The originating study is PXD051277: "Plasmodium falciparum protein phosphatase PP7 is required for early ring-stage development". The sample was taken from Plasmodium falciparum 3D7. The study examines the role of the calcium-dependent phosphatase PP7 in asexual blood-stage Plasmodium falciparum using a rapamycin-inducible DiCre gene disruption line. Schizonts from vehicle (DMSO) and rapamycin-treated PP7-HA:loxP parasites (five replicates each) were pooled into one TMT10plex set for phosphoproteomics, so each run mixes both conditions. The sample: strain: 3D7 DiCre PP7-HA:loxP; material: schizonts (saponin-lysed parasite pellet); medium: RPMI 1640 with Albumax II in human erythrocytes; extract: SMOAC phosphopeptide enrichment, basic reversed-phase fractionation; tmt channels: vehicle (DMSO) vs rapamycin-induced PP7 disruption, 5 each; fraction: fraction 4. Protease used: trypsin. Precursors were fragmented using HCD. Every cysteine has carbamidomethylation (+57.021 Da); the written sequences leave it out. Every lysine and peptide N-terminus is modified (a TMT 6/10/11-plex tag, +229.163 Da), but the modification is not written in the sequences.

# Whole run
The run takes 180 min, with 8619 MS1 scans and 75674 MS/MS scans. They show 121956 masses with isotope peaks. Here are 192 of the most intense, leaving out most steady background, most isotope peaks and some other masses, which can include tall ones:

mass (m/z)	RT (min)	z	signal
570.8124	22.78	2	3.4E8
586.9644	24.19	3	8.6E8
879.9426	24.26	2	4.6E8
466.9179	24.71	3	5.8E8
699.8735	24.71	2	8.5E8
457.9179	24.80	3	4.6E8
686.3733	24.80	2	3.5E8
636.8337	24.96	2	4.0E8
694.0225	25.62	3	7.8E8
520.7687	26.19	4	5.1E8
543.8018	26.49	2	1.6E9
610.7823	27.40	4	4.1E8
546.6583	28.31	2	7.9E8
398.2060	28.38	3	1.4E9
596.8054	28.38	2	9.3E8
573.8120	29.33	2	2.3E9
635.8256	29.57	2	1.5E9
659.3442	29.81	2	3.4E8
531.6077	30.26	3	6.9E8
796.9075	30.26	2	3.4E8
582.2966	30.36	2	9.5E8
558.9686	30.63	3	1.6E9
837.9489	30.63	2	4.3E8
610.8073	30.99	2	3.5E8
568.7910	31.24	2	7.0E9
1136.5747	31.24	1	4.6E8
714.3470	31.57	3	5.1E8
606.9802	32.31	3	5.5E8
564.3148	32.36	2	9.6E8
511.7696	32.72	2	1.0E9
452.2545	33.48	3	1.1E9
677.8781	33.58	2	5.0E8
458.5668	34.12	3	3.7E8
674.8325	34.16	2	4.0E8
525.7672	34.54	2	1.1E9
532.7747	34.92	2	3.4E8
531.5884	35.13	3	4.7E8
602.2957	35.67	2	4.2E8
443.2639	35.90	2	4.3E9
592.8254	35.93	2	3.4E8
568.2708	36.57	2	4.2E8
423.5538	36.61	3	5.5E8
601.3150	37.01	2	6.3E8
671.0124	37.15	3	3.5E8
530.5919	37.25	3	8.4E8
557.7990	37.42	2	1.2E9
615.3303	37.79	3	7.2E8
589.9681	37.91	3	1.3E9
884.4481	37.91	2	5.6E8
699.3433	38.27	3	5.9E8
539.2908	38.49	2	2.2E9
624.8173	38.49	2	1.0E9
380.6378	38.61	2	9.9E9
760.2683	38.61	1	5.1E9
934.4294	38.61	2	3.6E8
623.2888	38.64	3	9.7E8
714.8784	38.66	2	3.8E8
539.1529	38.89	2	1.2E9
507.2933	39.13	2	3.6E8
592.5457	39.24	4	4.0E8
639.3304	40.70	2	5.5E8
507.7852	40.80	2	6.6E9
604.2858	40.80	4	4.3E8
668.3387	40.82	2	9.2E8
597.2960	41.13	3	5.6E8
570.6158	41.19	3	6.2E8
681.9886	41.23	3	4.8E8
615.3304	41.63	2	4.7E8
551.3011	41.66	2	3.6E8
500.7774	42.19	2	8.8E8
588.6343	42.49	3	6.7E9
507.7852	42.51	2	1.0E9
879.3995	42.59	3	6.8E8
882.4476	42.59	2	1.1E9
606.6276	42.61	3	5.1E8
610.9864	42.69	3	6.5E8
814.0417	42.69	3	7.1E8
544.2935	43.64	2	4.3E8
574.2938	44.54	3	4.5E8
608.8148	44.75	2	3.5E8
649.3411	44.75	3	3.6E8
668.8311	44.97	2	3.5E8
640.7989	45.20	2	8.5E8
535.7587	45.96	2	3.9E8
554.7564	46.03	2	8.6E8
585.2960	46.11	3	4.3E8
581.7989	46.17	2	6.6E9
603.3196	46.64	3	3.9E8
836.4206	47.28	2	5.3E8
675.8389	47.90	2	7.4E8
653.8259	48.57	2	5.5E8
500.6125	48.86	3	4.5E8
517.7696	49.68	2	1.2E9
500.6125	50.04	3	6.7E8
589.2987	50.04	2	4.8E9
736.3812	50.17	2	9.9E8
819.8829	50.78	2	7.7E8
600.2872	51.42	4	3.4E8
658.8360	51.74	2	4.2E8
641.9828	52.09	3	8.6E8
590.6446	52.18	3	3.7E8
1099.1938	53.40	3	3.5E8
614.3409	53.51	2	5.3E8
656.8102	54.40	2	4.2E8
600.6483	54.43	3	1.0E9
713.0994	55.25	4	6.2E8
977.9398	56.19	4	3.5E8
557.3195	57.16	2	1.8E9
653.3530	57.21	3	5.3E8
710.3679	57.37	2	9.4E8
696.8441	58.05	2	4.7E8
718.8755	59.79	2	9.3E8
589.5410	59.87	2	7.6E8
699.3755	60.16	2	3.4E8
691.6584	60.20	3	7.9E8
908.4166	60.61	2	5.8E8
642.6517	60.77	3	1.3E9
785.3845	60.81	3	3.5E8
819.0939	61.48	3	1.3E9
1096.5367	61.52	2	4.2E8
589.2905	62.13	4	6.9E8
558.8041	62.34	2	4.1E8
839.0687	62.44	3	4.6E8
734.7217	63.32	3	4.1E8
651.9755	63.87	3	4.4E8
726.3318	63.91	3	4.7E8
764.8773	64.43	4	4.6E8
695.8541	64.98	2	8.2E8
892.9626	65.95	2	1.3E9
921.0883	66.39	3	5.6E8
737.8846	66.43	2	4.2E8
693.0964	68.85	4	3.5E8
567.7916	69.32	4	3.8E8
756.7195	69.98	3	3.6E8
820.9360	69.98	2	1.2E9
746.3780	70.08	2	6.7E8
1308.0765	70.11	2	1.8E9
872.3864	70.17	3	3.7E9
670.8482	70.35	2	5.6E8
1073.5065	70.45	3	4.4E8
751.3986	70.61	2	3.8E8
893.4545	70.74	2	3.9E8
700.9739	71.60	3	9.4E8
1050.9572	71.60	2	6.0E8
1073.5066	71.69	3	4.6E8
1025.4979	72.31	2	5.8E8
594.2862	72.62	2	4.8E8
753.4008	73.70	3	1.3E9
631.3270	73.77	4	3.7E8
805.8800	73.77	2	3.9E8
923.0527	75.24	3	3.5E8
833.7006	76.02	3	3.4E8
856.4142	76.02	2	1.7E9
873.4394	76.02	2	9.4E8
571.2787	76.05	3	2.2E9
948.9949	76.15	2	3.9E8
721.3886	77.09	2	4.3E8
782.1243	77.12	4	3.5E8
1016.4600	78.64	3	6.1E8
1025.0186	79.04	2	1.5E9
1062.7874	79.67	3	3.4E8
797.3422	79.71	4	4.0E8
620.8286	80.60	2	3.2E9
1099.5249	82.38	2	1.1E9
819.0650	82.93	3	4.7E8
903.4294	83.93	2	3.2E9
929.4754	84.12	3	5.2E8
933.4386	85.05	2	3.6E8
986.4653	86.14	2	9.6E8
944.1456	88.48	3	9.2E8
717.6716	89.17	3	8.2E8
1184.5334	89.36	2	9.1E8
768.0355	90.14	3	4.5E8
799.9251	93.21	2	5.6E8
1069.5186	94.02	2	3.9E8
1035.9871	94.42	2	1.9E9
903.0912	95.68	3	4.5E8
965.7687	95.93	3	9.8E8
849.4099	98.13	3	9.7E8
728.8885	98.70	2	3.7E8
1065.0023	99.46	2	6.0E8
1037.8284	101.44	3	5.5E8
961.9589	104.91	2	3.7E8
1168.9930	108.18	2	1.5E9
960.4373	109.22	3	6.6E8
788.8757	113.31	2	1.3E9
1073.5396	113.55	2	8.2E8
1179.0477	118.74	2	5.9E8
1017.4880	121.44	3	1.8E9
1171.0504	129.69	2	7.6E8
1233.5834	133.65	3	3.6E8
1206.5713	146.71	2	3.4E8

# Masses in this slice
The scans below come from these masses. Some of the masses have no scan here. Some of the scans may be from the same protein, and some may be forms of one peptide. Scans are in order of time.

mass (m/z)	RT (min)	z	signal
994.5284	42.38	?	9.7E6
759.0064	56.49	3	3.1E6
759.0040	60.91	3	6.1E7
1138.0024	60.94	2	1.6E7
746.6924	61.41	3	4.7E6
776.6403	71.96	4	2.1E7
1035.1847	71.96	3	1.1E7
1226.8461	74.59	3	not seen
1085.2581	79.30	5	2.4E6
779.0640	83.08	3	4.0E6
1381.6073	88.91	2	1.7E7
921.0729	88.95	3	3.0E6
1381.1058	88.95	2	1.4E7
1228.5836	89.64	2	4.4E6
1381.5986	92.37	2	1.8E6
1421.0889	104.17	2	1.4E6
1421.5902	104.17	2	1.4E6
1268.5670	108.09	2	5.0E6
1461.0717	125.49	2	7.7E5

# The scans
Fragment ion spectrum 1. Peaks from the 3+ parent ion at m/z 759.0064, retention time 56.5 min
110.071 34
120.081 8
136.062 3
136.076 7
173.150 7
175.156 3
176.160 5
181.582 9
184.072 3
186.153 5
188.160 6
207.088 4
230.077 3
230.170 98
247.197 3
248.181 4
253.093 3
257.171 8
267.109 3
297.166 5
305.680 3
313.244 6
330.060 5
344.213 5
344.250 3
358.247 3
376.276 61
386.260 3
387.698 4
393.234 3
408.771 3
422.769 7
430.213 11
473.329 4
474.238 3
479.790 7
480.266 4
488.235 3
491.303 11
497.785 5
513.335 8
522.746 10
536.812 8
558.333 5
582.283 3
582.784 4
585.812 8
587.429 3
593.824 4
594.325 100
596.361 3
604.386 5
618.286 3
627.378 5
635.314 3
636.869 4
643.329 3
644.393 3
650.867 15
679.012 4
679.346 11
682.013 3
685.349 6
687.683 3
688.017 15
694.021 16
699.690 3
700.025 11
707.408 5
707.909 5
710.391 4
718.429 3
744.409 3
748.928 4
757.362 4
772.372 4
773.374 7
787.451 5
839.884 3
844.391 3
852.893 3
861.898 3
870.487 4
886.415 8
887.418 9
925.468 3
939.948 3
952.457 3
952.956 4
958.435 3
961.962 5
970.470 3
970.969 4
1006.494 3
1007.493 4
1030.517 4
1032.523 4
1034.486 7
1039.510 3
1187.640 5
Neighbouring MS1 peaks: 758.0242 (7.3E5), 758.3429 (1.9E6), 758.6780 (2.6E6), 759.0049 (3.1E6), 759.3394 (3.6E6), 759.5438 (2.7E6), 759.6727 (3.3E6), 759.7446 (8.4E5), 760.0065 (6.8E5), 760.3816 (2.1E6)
Fragment assignments:
imm F	120.081
tag ion	230.170
b1	344.213
y1	376.276
b4^2+	387.698
b6^2+	488.235
y2	491.303
b7-H3PO4^2+	522.746
y3	604.386
b3	618.286
y4	718.429
b4-NH3	757.362
y5-H3PO4	787.451
b5-NH3	844.391
b6-NH3	958.435
Rank 1: NCNRSNS[Phospho]FTS[Phospho]NIDK
Certainty: probable, 85%
Not ruled out: NCNRSNS[Phospho]FT[Phospho]SNIDK - outside chance, 10%
Too few site-determining ions to place the modification firmly.
Source protein: Oocyst rupture protein 1, putative (PF3D7_1146600, Q8IHQ2)

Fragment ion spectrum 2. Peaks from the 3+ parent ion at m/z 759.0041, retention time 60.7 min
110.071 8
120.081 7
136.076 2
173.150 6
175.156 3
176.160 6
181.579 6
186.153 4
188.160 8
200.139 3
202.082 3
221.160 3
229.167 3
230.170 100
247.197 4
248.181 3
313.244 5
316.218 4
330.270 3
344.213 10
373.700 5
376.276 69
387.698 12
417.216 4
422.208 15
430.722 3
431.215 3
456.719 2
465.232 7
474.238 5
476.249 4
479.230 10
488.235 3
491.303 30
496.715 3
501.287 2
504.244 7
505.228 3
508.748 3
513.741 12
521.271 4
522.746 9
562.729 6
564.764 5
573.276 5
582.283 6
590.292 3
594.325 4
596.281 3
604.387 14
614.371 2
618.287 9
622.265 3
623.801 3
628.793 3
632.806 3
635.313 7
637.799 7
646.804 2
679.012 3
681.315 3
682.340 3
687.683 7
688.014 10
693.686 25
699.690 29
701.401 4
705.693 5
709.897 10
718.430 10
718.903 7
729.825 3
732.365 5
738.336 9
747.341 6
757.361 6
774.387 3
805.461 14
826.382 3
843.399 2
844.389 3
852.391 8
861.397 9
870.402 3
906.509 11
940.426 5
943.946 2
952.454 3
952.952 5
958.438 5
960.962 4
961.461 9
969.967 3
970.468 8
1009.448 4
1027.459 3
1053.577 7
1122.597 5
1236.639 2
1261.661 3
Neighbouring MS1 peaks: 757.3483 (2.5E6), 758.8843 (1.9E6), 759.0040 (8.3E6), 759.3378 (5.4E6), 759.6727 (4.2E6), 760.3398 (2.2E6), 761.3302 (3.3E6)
The same precursor as scan 1, but 4 min later. A modification may sit on another residue here, which would move the fragments between the two sites. The peaks in common include that scan's b1, b3, b4^2+, y1, y2, y3 and y4.
Fragment assignments:
imm F	120.081
tag ion	230.170
a1	316.218
b1	344.213
y1	376.276
b4^2+	387.698
b5-H3PO4^2+	422.208
a2	476.249
b6-H3PO4^2+	479.230
y2	491.303
b2	504.244
b7-H3PO4^2+	562.729
a3	590.292
y3	604.387
b3	618.287
y4-NH3	701.401
y4	718.430
b4-NH3	757.361
b4	774.387
y5	805.461
y6	906.509
y7	1053.577
y8-H3PO4	1122.597
y9-H3PO4	1236.639
Rank 1: NCNRS[Phospho]NS[Phospho]FTSNIDK
Certainty: probable, 95%
Source protein: Oocyst rupture protein 1, putative (PF3D7_1146600, Q8IHQ2)

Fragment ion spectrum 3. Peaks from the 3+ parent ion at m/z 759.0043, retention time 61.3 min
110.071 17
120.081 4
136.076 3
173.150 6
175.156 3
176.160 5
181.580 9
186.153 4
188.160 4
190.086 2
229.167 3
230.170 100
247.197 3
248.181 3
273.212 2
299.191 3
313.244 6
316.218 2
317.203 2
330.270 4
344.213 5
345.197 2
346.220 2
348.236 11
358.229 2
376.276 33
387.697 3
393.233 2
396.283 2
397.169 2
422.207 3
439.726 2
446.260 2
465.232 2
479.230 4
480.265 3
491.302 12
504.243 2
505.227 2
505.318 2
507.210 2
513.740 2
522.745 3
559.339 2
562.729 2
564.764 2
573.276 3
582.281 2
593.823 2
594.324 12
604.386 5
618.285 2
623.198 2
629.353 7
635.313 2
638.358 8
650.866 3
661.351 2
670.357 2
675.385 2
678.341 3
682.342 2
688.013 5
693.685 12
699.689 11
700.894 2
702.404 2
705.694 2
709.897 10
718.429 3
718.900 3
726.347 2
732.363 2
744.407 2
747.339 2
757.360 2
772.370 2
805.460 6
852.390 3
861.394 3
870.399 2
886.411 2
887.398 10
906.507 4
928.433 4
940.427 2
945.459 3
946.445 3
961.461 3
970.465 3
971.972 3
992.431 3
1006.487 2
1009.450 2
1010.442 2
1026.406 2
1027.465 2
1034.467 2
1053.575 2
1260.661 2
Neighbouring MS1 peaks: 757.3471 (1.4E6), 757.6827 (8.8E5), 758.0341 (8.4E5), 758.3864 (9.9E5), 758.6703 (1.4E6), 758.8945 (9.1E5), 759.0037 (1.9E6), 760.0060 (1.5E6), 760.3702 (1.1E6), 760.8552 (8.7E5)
The same precursor as scan 2. Shared peaks include that scan's b4^2+, y1, y2, y3, y4, y5, y6 and y7.
Fragment assignments:
imm F	120.081
tag ion	230.170
a1	316.218
b1	344.213
y1	376.276
b4^2+	387.697
b5-H3PO4^2+	422.207
b6-H3PO4^2+	479.230
y2	491.302
b2	504.243
b7-H3PO4^2+	562.729
y3	604.386
b3	618.285
y4	718.429
prec-H3PO4^3+	726.347
b4-NH3	757.360
y5	805.460
y6	906.507
y7	1053.575
Rank 1: NCNRS[Phospho]NS[Phospho]FTSNIDK
Certainty: secure, 98%
Source protein: Oocyst rupture protein 1, putative (PF3D7_1146600, Q8IHQ2)

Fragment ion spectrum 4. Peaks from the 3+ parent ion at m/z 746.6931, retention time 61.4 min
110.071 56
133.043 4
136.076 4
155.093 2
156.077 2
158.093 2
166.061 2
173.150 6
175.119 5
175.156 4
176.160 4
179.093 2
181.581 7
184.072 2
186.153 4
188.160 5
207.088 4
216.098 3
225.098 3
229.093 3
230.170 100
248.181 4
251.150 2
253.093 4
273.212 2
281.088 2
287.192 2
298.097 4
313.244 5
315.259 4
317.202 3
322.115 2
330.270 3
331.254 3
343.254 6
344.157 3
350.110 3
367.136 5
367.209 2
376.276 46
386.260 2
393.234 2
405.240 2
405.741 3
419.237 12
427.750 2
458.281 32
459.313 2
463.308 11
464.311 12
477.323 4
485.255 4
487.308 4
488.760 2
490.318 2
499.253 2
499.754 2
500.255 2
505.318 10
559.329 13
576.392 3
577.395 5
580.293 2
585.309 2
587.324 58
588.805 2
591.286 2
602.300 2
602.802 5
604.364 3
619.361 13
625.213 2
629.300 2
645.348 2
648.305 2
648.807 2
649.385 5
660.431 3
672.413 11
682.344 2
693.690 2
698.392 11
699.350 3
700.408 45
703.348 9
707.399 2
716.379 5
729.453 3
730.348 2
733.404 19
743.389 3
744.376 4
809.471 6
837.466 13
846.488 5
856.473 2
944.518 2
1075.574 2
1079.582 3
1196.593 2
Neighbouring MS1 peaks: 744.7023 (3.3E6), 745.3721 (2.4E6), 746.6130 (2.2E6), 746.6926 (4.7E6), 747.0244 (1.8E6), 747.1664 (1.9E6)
Fragment assignments:
imm H	110.071
imm C(cam)	133.043
internal-NN	229.093
tag ion	230.170
internal-IH	251.150
internal-HC	298.097
a1	315.259
b1	343.254
y4^2+	367.209
y1	376.276
b5^2+	419.237
b2	458.281
y2-H2O	487.308
b6^2+	499.253
b6^2+ isotope	499.754
b6^2+ 2nd isotope	500.255
y2	505.318
a3	559.329
b3	587.324
y3	619.361
a4	672.413
b4	700.408
y4-NH3	716.379
y4	733.404
a5	809.471
b5	837.466
y5	846.488
Rank 1: LDEIHCS[Phospho]NNINNEK
Certainty: secure, 99%
Source protein: Oocyst rupture protein 1, putative (PF3D7_1146600, Q8IHQ2)

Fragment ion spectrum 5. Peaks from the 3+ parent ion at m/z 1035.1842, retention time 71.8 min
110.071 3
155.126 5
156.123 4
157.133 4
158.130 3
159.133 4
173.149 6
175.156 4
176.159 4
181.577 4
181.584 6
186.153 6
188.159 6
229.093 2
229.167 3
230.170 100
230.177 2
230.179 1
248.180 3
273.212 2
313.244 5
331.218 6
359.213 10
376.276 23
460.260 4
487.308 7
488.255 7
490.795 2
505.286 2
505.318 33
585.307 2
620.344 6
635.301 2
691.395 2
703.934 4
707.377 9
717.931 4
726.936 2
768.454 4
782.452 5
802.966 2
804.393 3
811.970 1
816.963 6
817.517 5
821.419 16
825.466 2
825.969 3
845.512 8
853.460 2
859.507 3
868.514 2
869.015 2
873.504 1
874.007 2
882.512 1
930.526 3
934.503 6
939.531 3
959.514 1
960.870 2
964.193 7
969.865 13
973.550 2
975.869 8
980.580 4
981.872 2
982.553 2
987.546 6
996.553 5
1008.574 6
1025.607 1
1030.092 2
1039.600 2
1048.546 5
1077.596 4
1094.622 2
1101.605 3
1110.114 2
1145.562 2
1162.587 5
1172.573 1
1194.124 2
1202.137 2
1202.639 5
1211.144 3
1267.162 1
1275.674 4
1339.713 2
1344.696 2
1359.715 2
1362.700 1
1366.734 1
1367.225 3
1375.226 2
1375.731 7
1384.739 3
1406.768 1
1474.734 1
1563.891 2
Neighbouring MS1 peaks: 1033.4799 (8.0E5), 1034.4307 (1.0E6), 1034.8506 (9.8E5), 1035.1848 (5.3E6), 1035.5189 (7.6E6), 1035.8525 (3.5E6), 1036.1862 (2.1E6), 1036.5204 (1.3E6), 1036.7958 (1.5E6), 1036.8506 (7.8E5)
Fragment assignments:
tag ion	230.170
a1	331.218
b1	359.213
y1	376.276
a2	460.260
y2-H2O	487.308
b2	488.255
y2	505.318
y3	620.344
y4	707.377
b6-H3PO4^2+	717.931
b7-H3PO4^2+	782.452
y5-NH3	804.393
a3	817.517
y5	821.419
b3	845.512
y6	934.503
a4	980.580
b4	1008.574
y7	1048.546
b5-H3PO4	1077.596
y8-NH3	1145.562
y8	1162.587
y9	1275.674
y10-H3PO4	1344.696
b7-H3PO4	1563.891
Rank 1: EEKYS[Phospho]KES[Phospho]INNINSDEK
Certainty: secure, 99%
Source protein: Oocyst rupture protein 1, putative (PF3D7_1146600, Q8IHQ2)

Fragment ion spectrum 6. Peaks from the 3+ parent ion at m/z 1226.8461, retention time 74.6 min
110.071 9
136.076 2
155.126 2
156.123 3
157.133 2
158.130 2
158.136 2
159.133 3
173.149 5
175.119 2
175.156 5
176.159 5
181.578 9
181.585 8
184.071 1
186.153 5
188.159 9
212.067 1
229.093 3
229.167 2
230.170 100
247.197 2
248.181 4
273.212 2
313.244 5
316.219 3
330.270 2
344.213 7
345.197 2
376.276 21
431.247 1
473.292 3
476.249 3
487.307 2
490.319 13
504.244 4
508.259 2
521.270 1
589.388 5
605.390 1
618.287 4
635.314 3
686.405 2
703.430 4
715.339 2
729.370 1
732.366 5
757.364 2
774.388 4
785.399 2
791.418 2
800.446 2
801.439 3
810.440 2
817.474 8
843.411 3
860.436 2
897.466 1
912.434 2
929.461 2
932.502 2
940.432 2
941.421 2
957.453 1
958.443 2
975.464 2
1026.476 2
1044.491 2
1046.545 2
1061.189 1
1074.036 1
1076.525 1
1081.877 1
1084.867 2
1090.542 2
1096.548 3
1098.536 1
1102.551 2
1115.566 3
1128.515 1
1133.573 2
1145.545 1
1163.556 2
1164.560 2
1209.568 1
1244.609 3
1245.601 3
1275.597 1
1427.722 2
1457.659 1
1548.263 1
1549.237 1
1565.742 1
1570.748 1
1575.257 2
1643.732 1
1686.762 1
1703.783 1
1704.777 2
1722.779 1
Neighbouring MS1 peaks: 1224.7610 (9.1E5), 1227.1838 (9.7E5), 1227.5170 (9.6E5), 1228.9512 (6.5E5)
Against scan 1, the neutral mass is about 1403.52 Da heavier. Shared peaks include that scan's b1, b3 and y1.
Fragment assignments:
tag ion	230.170
a1	316.219
b1	344.213
y1	376.276
y2-NH3	473.292
a2	476.249
y2	490.319
b2	504.244
y3	589.388
b3	618.287
y4-NH3	686.405
y4	703.430
b4-NH3	757.364
b4	774.388
y5-NH3	800.446
y10-H3PO4^2+	801.439
y5	817.474
b5-H2O	843.411
y6	932.502
b6-H2O	957.453
b6-NH3	958.443
b6	975.464
b7-H3PO4	1044.491
y7	1046.545
y8-H3PO4	1115.566
y9-H3PO4	1244.609
Rank 1: NCNRSNS[Phospho]FT[Phospho]S[Phospho]NIDKES[Phospho]NDNNVNK
Certainty: favoured, 70%
Source protein: Oocyst rupture protein 1, putative (PF3D7_1146600, Q8IHQ2), if the peptide is right

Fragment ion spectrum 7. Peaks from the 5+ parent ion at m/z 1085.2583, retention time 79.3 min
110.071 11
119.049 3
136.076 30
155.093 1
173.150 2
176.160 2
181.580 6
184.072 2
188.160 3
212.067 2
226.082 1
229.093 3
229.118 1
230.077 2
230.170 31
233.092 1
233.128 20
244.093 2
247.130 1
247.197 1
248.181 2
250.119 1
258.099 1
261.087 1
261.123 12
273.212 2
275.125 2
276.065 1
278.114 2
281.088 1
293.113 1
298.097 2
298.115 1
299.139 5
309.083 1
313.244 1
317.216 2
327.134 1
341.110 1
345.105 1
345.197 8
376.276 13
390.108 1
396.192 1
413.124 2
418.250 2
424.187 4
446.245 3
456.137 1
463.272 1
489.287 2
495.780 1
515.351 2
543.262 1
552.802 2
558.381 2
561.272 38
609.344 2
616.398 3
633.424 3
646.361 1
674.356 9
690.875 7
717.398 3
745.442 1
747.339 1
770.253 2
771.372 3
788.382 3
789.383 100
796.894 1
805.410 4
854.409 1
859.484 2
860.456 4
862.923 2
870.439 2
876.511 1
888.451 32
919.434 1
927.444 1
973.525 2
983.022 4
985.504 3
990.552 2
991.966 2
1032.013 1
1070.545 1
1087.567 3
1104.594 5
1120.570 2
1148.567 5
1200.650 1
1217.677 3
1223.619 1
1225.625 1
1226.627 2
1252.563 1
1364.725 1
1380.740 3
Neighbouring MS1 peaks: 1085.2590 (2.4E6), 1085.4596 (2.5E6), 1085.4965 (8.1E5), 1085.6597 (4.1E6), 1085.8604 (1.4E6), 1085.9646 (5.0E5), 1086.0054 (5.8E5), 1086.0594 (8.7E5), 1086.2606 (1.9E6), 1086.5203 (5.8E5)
Fragment assignments:
imm H	110.071
imm Y	136.076
internal-NE-H2O	226.082
internal-NN	229.093
internal-DI	229.118
internal-DN	230.077
tag ion	230.170
internal-PY-CO	233.128
internal-NE	244.093
internal-HH-CO	247.130
internal-YN-CO	250.119
internal-PY	261.123
internal-HH	275.125
internal-CD	276.065
internal-YN	278.114
internal-YE	293.113
internal-HC	298.097
internal-YY-CO	299.139
y3^2+	317.216
internal-YY	327.134
internal-DND	345.105
b1	345.197
y1	376.276
internal-CDN	390.108
internal-HCD	413.124
a2	418.250
internal-PYY	424.187
b2	446.245
y6^2+	495.780
y2-NH3	515.351
b3-H2O	543.262
y7^2+	552.802
b3	561.272
y8^2+	609.344
y3-NH3	616.398
y3	633.424
a4	646.361
b4	674.356
y9^2+	690.875
y4-NH3	745.442
b5-H2O	771.372
b5	789.383
y11-NH3^2+	796.894
y11^2+	805.410
y12-NH3^2+	854.409
y5-NH3	859.484
a6	860.456
y12^2+	862.923
b6-H2O	870.439
y5	876.511
b6	888.451
y13^2+	927.444
y6-NH3	973.525
b7	985.504
y6	990.552
y14^2+	991.966
y7-NH3	1087.567
y7	1104.594
a8	1120.570
b8	1148.567
y8-NH3	1200.650
y8	1217.677
y9	1380.740
Rank 1: DTDIDVPYYYNNNS[Phospho]NNGTHHCDNENYEEDNDYINNNETRK via the M+1 peak
Certainty: outside chance, 30%
Not ruled out: DTDIDVPYYYNNNSNNGT[Phospho]HHCDNENYEEDNDYINNNETRK via the M+1 peak - outside chance, 20%; DTDIDVPYYY[Phospho]NNNSNNGTHHCDNENYEEDNDYINNNETRK via the M+1 peak - outside chance, 10%; DTDIDVPYY[Phospho]YNNNSNNGTHHCDNENYEEDNDYINNNETRK via the M+1 peak - outside chance, 10%
Too few site-determining ions to place the modification firmly.
Source protein: Oocyst rupture protein 1, putative (PF3D7_1146600, Q8IHQ2), if the peptide is right

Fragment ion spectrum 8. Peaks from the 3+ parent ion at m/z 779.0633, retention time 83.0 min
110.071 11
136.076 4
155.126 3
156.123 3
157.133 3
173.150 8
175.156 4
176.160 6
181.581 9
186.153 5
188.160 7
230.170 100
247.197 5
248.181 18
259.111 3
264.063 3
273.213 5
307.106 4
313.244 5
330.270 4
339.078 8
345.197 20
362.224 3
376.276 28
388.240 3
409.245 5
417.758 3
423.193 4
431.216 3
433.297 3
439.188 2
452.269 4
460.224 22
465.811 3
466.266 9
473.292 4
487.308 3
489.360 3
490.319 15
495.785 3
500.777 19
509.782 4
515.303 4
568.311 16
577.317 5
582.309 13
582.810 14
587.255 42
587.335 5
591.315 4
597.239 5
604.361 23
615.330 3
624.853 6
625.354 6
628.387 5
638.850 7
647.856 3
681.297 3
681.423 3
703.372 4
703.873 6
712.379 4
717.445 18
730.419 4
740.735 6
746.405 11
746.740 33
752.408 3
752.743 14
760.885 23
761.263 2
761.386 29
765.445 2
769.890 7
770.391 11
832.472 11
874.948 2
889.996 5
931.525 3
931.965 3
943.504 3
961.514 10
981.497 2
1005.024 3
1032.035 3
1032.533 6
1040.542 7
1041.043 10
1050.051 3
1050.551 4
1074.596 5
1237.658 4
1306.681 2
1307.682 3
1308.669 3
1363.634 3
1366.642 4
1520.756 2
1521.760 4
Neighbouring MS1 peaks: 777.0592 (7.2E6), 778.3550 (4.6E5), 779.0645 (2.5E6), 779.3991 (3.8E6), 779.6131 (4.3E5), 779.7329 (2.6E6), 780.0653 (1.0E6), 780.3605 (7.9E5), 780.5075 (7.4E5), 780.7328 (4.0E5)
Fragment assignments:
imm Y	136.076
tag ion	230.170
b1	345.197
y1	376.276
b3^2+	409.245
b2	460.224
b4^2+	466.266
y2-NH3	473.292
y2	490.319
b5-H3PO4^2+	500.777
b6-H3PO4^2+	582.309
b6-H3PO4^2+ isotope	582.810
y3-NH3	587.335
y3	604.361
b7-H3PO4^2+	638.850
b8-H3PO4^2+	703.372
b8-H3PO4^2+ isotope	703.873
y4	717.445
prec-H3PO4^3+	746.405
b9-H3PO4^2+	760.885
b9-H3PO4^2+ isotope	761.386
y5	832.472
b4	931.525
y6-H2O	943.504
y6	961.514
y7	1074.596
y8	1237.658
y9-H3PO4	1306.681
y9-H3PO4 isotope	1307.682
b9-H3PO4	1520.756
b9-H3PO4 isotope	1521.760
Rank 1: DDKNS[Phospho]YLEDINNK
Certainty: secure, 99%
Source protein: Oocyst rupture protein 1, putative (PF3D7_1146600, Q8IHQ2)

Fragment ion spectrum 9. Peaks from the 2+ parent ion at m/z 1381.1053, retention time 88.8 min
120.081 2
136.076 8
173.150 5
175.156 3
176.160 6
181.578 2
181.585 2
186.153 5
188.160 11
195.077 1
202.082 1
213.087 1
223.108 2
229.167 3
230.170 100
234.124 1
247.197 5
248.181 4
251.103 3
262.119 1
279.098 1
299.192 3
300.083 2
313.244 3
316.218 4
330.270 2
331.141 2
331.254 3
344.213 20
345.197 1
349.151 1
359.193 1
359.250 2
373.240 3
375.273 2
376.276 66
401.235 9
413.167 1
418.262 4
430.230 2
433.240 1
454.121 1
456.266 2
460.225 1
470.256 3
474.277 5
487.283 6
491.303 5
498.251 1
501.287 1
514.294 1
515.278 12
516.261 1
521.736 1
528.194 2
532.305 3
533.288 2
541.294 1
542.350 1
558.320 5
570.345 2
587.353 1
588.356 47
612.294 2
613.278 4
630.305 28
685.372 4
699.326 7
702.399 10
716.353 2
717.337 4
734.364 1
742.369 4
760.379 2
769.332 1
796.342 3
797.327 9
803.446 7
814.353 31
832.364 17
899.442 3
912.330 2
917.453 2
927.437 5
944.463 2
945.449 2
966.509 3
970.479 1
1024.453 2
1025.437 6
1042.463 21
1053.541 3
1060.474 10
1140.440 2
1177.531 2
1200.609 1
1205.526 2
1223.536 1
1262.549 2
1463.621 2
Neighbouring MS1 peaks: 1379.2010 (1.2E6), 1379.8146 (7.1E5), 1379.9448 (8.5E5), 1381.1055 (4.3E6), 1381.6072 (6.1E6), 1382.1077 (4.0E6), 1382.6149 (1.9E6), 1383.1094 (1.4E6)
Fragment assignments:
imm F	120.081
imm Y	136.076
internal-PD	213.087
internal-SY-CO	223.108
tag ion	230.170
internal-NF-CO	234.124
internal-SY	251.103
internal-NF	262.119
internal-DY	279.098
a1	316.218
internal-NFS-H2O	331.141
b1	344.213
internal-NFS	349.151
y1-NH3	359.250
a2	373.240
y1	376.276
b2	401.235
y2-NH3	474.277
a3	487.283
y2	491.303
b3-NH3	498.251
b3	515.278
y3-H2O	570.345
y3	588.356
b4-H2O	612.294
b4-NH3	613.278
b4	630.305
y4-NH3	685.372
b5-H2O	699.326
y4	702.399
b5	717.337
y5	803.446
b6-H2O	814.353
b6	832.364
a7	917.453
b7-H2O	927.437
b7	945.449
y6	966.509
b8-H2O	1042.463
y7	1053.541
b8	1060.474
y8	1200.609
b9-H2O	1205.526
b9	1223.536
b10-H2O	1262.549
b12-H3PO4	1463.621
Rank 1: NGNDSDIDYGS[Phospho]NFSYTNPDK
Certainty: probable, 90%
Not ruled out: NGNDS[Phospho]DIDYGSNFSYTNPDK - outside chance, 10%
Too few site-determining ions to place the modification firmly.
Source protein: Oocyst rupture protein 1, putative (PF3D7_1146600, Q8IHQ2)

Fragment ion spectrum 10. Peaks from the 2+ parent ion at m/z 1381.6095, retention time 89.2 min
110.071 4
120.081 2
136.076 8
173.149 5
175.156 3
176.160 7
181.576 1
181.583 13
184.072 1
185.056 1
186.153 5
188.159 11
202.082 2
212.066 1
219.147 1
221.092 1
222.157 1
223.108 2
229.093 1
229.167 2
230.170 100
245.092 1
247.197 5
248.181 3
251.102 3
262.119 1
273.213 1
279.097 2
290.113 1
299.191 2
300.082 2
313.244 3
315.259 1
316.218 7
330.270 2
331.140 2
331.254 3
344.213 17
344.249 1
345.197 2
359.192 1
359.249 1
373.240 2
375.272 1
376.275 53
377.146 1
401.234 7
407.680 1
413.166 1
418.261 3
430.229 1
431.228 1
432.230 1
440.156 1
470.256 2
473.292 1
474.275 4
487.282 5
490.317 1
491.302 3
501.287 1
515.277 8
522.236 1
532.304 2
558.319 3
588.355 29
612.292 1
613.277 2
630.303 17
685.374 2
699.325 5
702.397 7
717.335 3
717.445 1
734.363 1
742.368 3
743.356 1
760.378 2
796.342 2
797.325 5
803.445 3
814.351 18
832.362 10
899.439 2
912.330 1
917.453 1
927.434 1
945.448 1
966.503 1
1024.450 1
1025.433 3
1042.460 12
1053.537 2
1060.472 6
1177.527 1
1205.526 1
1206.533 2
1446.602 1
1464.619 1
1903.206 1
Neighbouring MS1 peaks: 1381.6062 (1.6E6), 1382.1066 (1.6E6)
Fragment assignments:
imm F	120.081
imm Y	136.076
internal-YG	221.092
internal-SY-CO	223.108
tag ion	230.170
internal-SY	251.102
internal-NF	262.119
internal-DY	279.097
a1	316.218
b1	344.213
y1-NH3	359.249
a2	373.240
y1	376.275
b2	401.234
y2-H2O	473.292
y2-NH3	474.275
a3	487.282
y2	491.302
b3	515.277
y3	588.355
b4-H2O	612.292
b4-NH3	613.277
b4	630.303
y4-NH3	685.374
b5-H2O	699.325
y4	702.397
b5	717.335
y5	803.445
b6-H2O	814.351
b6	832.362
a7	917.453
b7-H2O	927.434
b7	945.448
y6	966.503
b8-H2O	1042.460
y7	1053.537
b8	1060.472
b9-H2O	1205.526
b9-H2O isotope	1206.533
y10-NH3	1464.619
Rank 1: NGNDSDIDYGS[Phospho]NFSYTNPDK via the M+1 peak
Certainty: favoured, 75%
Not ruled out: NGNDSDIDY[Phospho]GSNFSYTNPDK via the M+1 peak - outside chance, 20%
Too few site-determining ions to place the modification firmly.
Source protein: Oocyst rupture protein 1, putative (PF3D7_1146600, Q8IHQ2)

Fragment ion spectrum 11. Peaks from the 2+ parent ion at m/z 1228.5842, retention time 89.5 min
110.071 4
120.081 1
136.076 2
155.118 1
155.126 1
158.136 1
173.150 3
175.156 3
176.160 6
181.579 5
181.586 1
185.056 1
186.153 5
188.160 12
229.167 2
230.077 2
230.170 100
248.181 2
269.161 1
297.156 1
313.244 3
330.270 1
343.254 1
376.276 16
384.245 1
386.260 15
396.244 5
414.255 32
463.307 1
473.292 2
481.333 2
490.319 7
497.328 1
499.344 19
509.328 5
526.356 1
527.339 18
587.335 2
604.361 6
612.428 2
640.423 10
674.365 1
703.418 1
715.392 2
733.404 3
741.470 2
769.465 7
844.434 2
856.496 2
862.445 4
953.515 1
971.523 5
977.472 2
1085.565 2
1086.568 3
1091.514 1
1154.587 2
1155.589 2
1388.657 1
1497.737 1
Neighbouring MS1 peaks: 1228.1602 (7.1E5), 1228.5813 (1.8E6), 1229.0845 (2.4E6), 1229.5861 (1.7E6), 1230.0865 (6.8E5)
Fragment assignments:
internal-DN	230.077
tag ion	230.170
y1	376.276
a2	386.260
b2-H2O	396.244
b2	414.255
y2-NH3	473.292
y2	490.319
a3	499.344
b3-H2O	509.328
b3	527.339
y3-NH3	587.335
y3	604.361
a4	612.428
b4	640.423
y4-H2O	715.392
y4	733.404
a5	741.470
b5	769.465
y5-H2O	844.434
b6	856.496
y5	862.445
b7-H2O	953.515
b7	971.523
y6	977.472
b8	1085.565
b8 isotope	1086.568
y7	1091.514
b9-H3PO4	1154.587
b9-H3PO4 isotope	1155.589
Rank 1: PSILESDNS[Phospho]LNDEENNK
Certainty: secure, 99%
Source protein: Oocyst rupture protein 1, putative (PF3D7_1146600, Q8IHQ2)

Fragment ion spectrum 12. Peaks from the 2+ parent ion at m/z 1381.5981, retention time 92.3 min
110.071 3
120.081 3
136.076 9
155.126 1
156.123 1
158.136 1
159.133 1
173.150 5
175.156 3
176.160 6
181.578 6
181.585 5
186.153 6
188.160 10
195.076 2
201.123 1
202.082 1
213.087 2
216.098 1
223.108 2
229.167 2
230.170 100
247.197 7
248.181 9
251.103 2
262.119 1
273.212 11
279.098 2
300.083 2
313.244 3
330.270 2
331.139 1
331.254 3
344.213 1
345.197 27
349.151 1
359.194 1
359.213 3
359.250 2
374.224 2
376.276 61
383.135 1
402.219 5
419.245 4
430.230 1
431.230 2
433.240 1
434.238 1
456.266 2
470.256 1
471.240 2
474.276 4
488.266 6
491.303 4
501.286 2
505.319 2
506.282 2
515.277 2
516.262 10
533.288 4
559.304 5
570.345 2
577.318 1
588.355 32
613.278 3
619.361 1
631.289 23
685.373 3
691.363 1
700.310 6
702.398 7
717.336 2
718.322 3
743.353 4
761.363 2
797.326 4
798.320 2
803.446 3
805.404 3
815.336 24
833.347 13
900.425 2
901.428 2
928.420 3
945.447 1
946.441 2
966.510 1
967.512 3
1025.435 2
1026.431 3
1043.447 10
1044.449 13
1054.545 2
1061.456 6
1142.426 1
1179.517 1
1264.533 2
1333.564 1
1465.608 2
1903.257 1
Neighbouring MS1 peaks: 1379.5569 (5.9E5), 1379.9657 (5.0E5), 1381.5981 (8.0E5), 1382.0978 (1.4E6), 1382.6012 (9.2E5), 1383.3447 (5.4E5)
Relative to scan 9, the neutral mass is about 0.99 Da heavier. Recurring here: scan 9's y1, y2, y3, y4, y5 and y6. Moved by the same mass: scan 9's b1 to 345.197, b2 to 402.219, b3 to 516.262, b4 to 631.289, b5 to 718.322.
Fragment assignments:
imm F	120.081
imm Y	136.076
internal-SN	202.082
internal-PD	213.087
internal-TN	216.098
internal-SY-CO	223.108
tag ion	230.170
internal-SY	251.103
internal-NF	262.119
internal-SNF-H2O	331.139
b1	345.197
internal-SNF	349.151
y1-NH3	359.250
a2	374.224
y1	376.276
b2	402.219
y2-NH3	474.276
a3	488.266
y2	491.303
b3	516.262
y3-H2O	570.345
y3	588.355
b4-H2O	613.278
b4	631.289
y4-NH3	685.373
b5-H2O	700.310
y4	702.398
b5	718.322
y5	803.446
b6-H2O	815.336
b6	833.347
b7-H2O	928.420
y6	966.510
b8-H2O	1043.447
b8-H2O isotope	1044.449
b8	1061.456
Rank 1: N[Deamidated]GNDSDIDY[Phospho]GSNFSYTNPDK
Certainty: probable, 90%
Source protein: Oocyst rupture protein 1, putative (PF3D7_1146600, Q8IHQ2)

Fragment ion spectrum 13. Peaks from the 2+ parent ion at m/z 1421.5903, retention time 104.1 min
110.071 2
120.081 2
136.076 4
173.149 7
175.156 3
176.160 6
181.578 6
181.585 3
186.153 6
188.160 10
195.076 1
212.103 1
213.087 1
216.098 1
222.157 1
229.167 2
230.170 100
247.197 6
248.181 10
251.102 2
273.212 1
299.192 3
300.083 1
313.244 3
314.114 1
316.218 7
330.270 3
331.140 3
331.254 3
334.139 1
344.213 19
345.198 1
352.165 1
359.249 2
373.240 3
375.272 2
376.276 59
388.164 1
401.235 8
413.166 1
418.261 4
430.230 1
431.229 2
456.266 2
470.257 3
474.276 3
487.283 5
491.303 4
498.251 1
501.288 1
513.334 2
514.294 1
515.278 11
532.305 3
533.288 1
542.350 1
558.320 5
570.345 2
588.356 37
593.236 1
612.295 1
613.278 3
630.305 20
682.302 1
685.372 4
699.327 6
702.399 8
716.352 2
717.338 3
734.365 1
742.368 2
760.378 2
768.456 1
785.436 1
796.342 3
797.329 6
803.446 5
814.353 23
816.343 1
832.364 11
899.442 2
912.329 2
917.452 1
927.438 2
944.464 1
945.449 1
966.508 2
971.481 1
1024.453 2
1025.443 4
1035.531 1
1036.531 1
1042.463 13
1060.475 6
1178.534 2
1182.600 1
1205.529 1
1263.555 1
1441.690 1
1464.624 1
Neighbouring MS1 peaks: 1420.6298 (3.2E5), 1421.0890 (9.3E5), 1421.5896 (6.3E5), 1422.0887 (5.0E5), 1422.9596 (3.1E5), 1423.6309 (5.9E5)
Fragment assignments:
imm F	120.081
imm Y	136.076
internal-NP	212.103
internal-PD	213.087
internal-TN	216.098
tag ion	230.170
a1	316.218
b1	344.213
y1-NH3	359.249
a2	373.240
y1	376.276
b2	401.235
y2-NH3	474.276
a3	487.283
y2	491.303
b3-NH3	498.251
b3	515.278
y3-H2O	570.345
y3	588.356
b4-H2O	612.295
b4-NH3	613.278
b4	630.305
y4-NH3	685.372
b5-H2O	699.327
y4	702.399
b5	717.338
y5-H2O	785.436
y5	803.446
b6-H2O	814.353
b6	832.364
a7	917.452
b7-H2O	927.438
b7	945.449
y6	966.508
y7-H3PO4	1035.531
y7-H3PO4 isotope	1036.531
b8-H2O	1042.463
b8	1060.475
y8-H3PO4	1182.600
b9-H2O	1205.529
Rank 1: NGNDSDIDYGS[Phospho]NFS[Phospho]YTNPDK via the M+1 peak
Certainty: uncertain, 60%
Not ruled out: NGNDSDIDY[Phospho]GSNFS[Phospho]YTNPDK via the M+1 peak - outside chance, 30%
Too few site-determining ions to place the modification firmly.
Source protein: Oocyst rupture protein 1, putative (PF3D7_1146600, Q8IHQ2)

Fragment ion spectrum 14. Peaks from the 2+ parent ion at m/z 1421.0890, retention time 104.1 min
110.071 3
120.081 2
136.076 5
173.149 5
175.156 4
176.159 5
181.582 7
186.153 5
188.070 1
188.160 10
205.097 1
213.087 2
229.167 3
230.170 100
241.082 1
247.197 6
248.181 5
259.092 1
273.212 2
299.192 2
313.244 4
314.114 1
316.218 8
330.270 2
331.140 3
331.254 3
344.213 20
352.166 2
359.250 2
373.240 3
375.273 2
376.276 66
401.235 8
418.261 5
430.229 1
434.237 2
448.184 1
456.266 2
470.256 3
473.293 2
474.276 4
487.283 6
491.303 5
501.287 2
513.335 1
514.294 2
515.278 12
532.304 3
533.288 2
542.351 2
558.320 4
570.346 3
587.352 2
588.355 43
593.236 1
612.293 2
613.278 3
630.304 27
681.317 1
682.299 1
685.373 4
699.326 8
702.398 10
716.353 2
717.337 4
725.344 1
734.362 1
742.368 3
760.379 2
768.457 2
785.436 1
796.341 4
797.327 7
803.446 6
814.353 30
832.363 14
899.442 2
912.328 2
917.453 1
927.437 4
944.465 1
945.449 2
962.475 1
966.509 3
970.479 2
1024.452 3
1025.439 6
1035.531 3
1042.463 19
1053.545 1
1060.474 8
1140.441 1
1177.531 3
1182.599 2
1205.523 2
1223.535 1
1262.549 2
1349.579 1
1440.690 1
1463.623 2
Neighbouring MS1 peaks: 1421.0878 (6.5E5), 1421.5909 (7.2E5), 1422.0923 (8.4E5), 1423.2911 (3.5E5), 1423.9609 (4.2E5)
Compared with scan 9, the neutral mass is about 79.97 Da heavier. The peaks in common include scan 9's b3, b4, y1, y2, y3, y4, y5 and y6. Moved by the same mass: that scan's b6 to 912.328, b8 to 1140.441.
Fragment assignments:
imm F	120.081
imm Y	136.076
internal-PD	213.087
tag ion	230.170
a1	316.218
b1	344.213
y1-NH3	359.250
a2	373.240
y1	376.276
b2	401.235
y2-H2O	473.293
y2-NH3	474.276
a3	487.283
y2	491.303
b3	515.278
y3-H2O	570.346
y3	588.355
b4-H2O	612.293
b4-NH3	613.278
b4	630.304
y4-NH3	685.373
b5-H3PO4	699.326
y4	702.398
y5-H2O	785.436
y5	803.446
b6-H3PO4	814.353
b6	912.328
b7-H3PO4	927.437
y6	966.509
y7-H3PO4	1035.531
b8-H3PO4	1042.463
b8	1140.441
y8-H3PO4	1182.599
b9-H3PO4	1205.523
b10-H3PO4	1262.549
b11-H3PO4	1349.579
y11-H3PO4	1440.690
b12-H3PO4	1463.623
Rank 1: NGNDS[Phospho]DIDYGSNFS[Phospho]YTNPDK
Certainty: favoured, 70%
Not ruled out: NGNDSDIDYGS[Phospho]NFS[Phospho]YTNPDK - outside chance, 25%
Too few site-determining ions to place the modification firmly.
Source protein: Oocyst rupture protein 1, putative (PF3D7_1146600, Q8IHQ2)

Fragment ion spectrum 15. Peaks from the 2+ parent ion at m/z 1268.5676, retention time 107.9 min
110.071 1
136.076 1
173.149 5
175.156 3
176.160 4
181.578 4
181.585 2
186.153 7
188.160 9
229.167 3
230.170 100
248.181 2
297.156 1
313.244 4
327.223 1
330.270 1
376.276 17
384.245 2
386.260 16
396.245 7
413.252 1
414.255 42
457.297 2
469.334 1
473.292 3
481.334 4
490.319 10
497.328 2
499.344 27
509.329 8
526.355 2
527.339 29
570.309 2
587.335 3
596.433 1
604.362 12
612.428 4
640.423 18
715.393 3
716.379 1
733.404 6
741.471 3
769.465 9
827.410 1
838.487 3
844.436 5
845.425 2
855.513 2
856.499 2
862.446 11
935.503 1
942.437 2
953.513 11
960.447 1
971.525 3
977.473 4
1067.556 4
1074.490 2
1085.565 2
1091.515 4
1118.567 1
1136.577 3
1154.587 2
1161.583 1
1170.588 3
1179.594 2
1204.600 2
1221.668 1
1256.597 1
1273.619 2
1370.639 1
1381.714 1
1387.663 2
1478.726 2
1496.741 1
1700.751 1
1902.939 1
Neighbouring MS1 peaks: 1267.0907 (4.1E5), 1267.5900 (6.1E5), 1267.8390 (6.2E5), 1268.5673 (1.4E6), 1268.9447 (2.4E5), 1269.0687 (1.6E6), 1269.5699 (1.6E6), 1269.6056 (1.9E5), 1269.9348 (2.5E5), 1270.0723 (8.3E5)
Against scan 11, the neutral mass is about 79.97 Da heavier. Shared peaks include that scan's b5, y1, y2, y3, y4, y5, y6 and y7.
Fragment assignments:
tag ion	230.170
b1	327.223
y1	376.276
a2	386.260
b2-H2O	396.245
b2	414.255
y2-NH3	473.292
y2	490.319
a3	499.344
b3-H2O	509.329
b3	527.339
y3-NH3	587.335
y3	604.362
a4	612.428
b4	640.423
y4-H2O	715.393
y4-NH3	716.379
y4	733.404
a5	741.471
b5	769.465
b6-H3PO4	838.487
y5-H2O	844.436
y5-NH3	845.425
y5	862.446
b7-H3PO4	953.513
y6-NH3	960.447
y6	977.473
b8-H3PO4	1067.556
y7-NH3	1074.490
y7	1091.515
y8	1204.600
y9-H3PO4	1273.619
y10-H3PO4	1387.663
Rank 1: PSILES[Phospho]DNS[Phospho]LNDEENNK
Certainty: secure, 99%
Source protein: Oocyst rupture protein 1, putative (PF3D7_1146600, Q8IHQ2)

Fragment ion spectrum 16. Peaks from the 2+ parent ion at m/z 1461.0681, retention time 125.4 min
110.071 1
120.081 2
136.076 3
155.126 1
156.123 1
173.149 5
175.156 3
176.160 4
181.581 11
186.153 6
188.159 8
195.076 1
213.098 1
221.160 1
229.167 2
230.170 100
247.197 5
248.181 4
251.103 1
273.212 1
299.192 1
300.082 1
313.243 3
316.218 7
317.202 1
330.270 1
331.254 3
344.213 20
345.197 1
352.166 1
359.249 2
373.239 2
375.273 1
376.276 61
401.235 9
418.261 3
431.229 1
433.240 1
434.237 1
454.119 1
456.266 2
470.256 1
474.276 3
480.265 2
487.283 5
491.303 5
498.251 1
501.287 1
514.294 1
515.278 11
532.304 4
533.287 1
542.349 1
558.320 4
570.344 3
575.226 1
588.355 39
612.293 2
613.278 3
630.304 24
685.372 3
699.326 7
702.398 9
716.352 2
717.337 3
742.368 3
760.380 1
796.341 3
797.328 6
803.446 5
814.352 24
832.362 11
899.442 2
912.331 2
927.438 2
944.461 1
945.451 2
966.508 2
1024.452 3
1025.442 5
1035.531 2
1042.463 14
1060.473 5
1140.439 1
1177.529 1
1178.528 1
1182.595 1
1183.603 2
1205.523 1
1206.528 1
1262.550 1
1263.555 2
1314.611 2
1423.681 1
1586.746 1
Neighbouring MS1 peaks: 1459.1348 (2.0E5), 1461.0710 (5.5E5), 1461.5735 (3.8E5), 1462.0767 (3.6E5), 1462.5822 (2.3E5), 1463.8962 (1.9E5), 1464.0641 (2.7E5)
Relative to scan 9, the neutral mass is about 159.93 Da heavier. Recurring here: scan 9's b3, b4, y1, y2, y3, y4, y5 and y6.
Fragment assignments:
imm F	120.081
imm Y	136.076
tag ion	230.170
a1	316.218
b1	344.213
y1-NH3	359.249
a2	373.239
y1	376.276
b2	401.235
y2-NH3	474.276
a3	487.283
y2	491.303
b3-NH3	498.251
b3	515.278
y3-H2O	570.344
y3	588.355
b4-H2O	612.293
b4-NH3	613.278
b4	630.304
y4-NH3	685.372
b5-H3PO4	699.326
y4	702.398
y5	803.446
b6-H3PO4	814.352
b6	912.331
b7-H3PO4	927.438
y6	966.508
y7-H3PO4	1035.531
b8-H3PO4	1042.463
b8	1140.439
y8-H3PO4	1182.595
y8-H3PO4 isotope	1183.603
b9-H3PO4	1205.523
b9-H3PO4 isotope	1206.528
b10-H3PO4	1262.550
y8-NH3	1263.555
Rank 1: NGNDS[Phospho]DIDYGS[Phospho]NFS[Phospho]YTNPDK
Certainty: favoured, 70%
Not ruled out: NGNDSDIDY[Phospho]GS[Phospho]NFS[Phospho]YTNPDK - outside chance, 5%
Too few site-determining ions to place the modification firmly.
Source protein: Oocyst rupture protein 1, putative (PF3D7_1146600, Q8IHQ2), if the peptide is right

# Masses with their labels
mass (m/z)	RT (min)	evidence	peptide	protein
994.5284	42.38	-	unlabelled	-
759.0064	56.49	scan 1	NCNRSNS[Phospho]FTS[Phospho]NIDK (site uncertain)	Oocyst rupture protein 1, putative (Q8IHQ2)
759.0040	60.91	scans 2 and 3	NCNRS[Phospho]NS[Phospho]FTSNIDK	Oocyst rupture protein 1, putative (Q8IHQ2)
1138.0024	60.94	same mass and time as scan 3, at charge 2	NCNRS[Phospho]NS[Phospho]FTSNIDK	Oocyst rupture protein 1, putative (Q8IHQ2)
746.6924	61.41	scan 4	LDEIHCS[Phospho]NNINNEK	Oocyst rupture protein 1, putative (Q8IHQ2)
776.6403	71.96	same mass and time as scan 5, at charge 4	EEKYS[Phospho]KES[Phospho]INNINSDEK	Oocyst rupture protein 1, putative (Q8IHQ2)
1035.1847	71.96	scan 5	EEKYS[Phospho]KES[Phospho]INNINSDEK	Oocyst rupture protein 1, putative (Q8IHQ2)
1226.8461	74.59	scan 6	NCNRSNS[Phospho]FT[Phospho]S[Phospho]NIDKES[Phospho]NDNNVNK (uncertain)	Oocyst rupture protein 1, putative (Q8IHQ2), if the peptide is right
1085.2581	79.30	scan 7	DTDIDVPYYYNNNS[Phospho]NNGTHHCDNENYEEDNDYINNNETRK via the M+1 peak (only a guess)	Oocyst rupture protein 1, putative (Q8IHQ2), if the peptide is right
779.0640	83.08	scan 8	DDKNS[Phospho]YLEDINNK	Oocyst rupture protein 1, putative (Q8IHQ2)
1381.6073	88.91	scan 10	NGNDSDIDYGS[Phospho]NFSYTNPDK via the M+1 peak (site uncertain)	Oocyst rupture protein 1, putative (Q8IHQ2)
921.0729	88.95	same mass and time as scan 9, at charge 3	NGNDSDIDYGS[Phospho]NFSYTNPDK (site uncertain)	Oocyst rupture protein 1, putative (Q8IHQ2)
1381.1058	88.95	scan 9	NGNDSDIDYGS[Phospho]NFSYTNPDK (site uncertain)	Oocyst rupture protein 1, putative (Q8IHQ2)
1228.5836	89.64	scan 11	PSILESDNS[Phospho]LNDEENNK	Oocyst rupture protein 1, putative (Q8IHQ2)
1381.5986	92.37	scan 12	N[Deamidated]GNDSDIDY[Phospho]GSNFSYTNPDK	Oocyst rupture protein 1, putative (Q8IHQ2)
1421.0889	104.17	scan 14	NGNDS[Phospho]DIDYGSNFS[Phospho]YTNPDK (site uncertain)	Oocyst rupture protein 1, putative (Q8IHQ2)
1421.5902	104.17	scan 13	NGNDSDIDYGS[Phospho]NFS[Phospho]YTNPDK via the M+1 peak (site uncertain)	Oocyst rupture protein 1, putative (Q8IHQ2)
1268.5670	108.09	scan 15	PSILES[Phospho]DNS[Phospho]LNDEENNK	Oocyst rupture protein 1, putative (Q8IHQ2)
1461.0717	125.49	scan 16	NGNDS[Phospho]DIDYGS[Phospho]NFS[Phospho]YTNPDK (uncertain)	Oocyst rupture protein 1, putative (Q8IHQ2), if the peptide is right

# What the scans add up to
- Scans 1, 2, 3, 4, 5, 8, 9, 10, 11, 12, 13, 14 and 15: 6 peptides of Oocyst rupture protein 1, putative (PF3D7_1146600, Q8IHQ2). These scans cover residues 2-18, 43-56, 133-166, 404-416 and 527-543 of its 1301 residues. Scans 6, 7 and 16 may belong here too.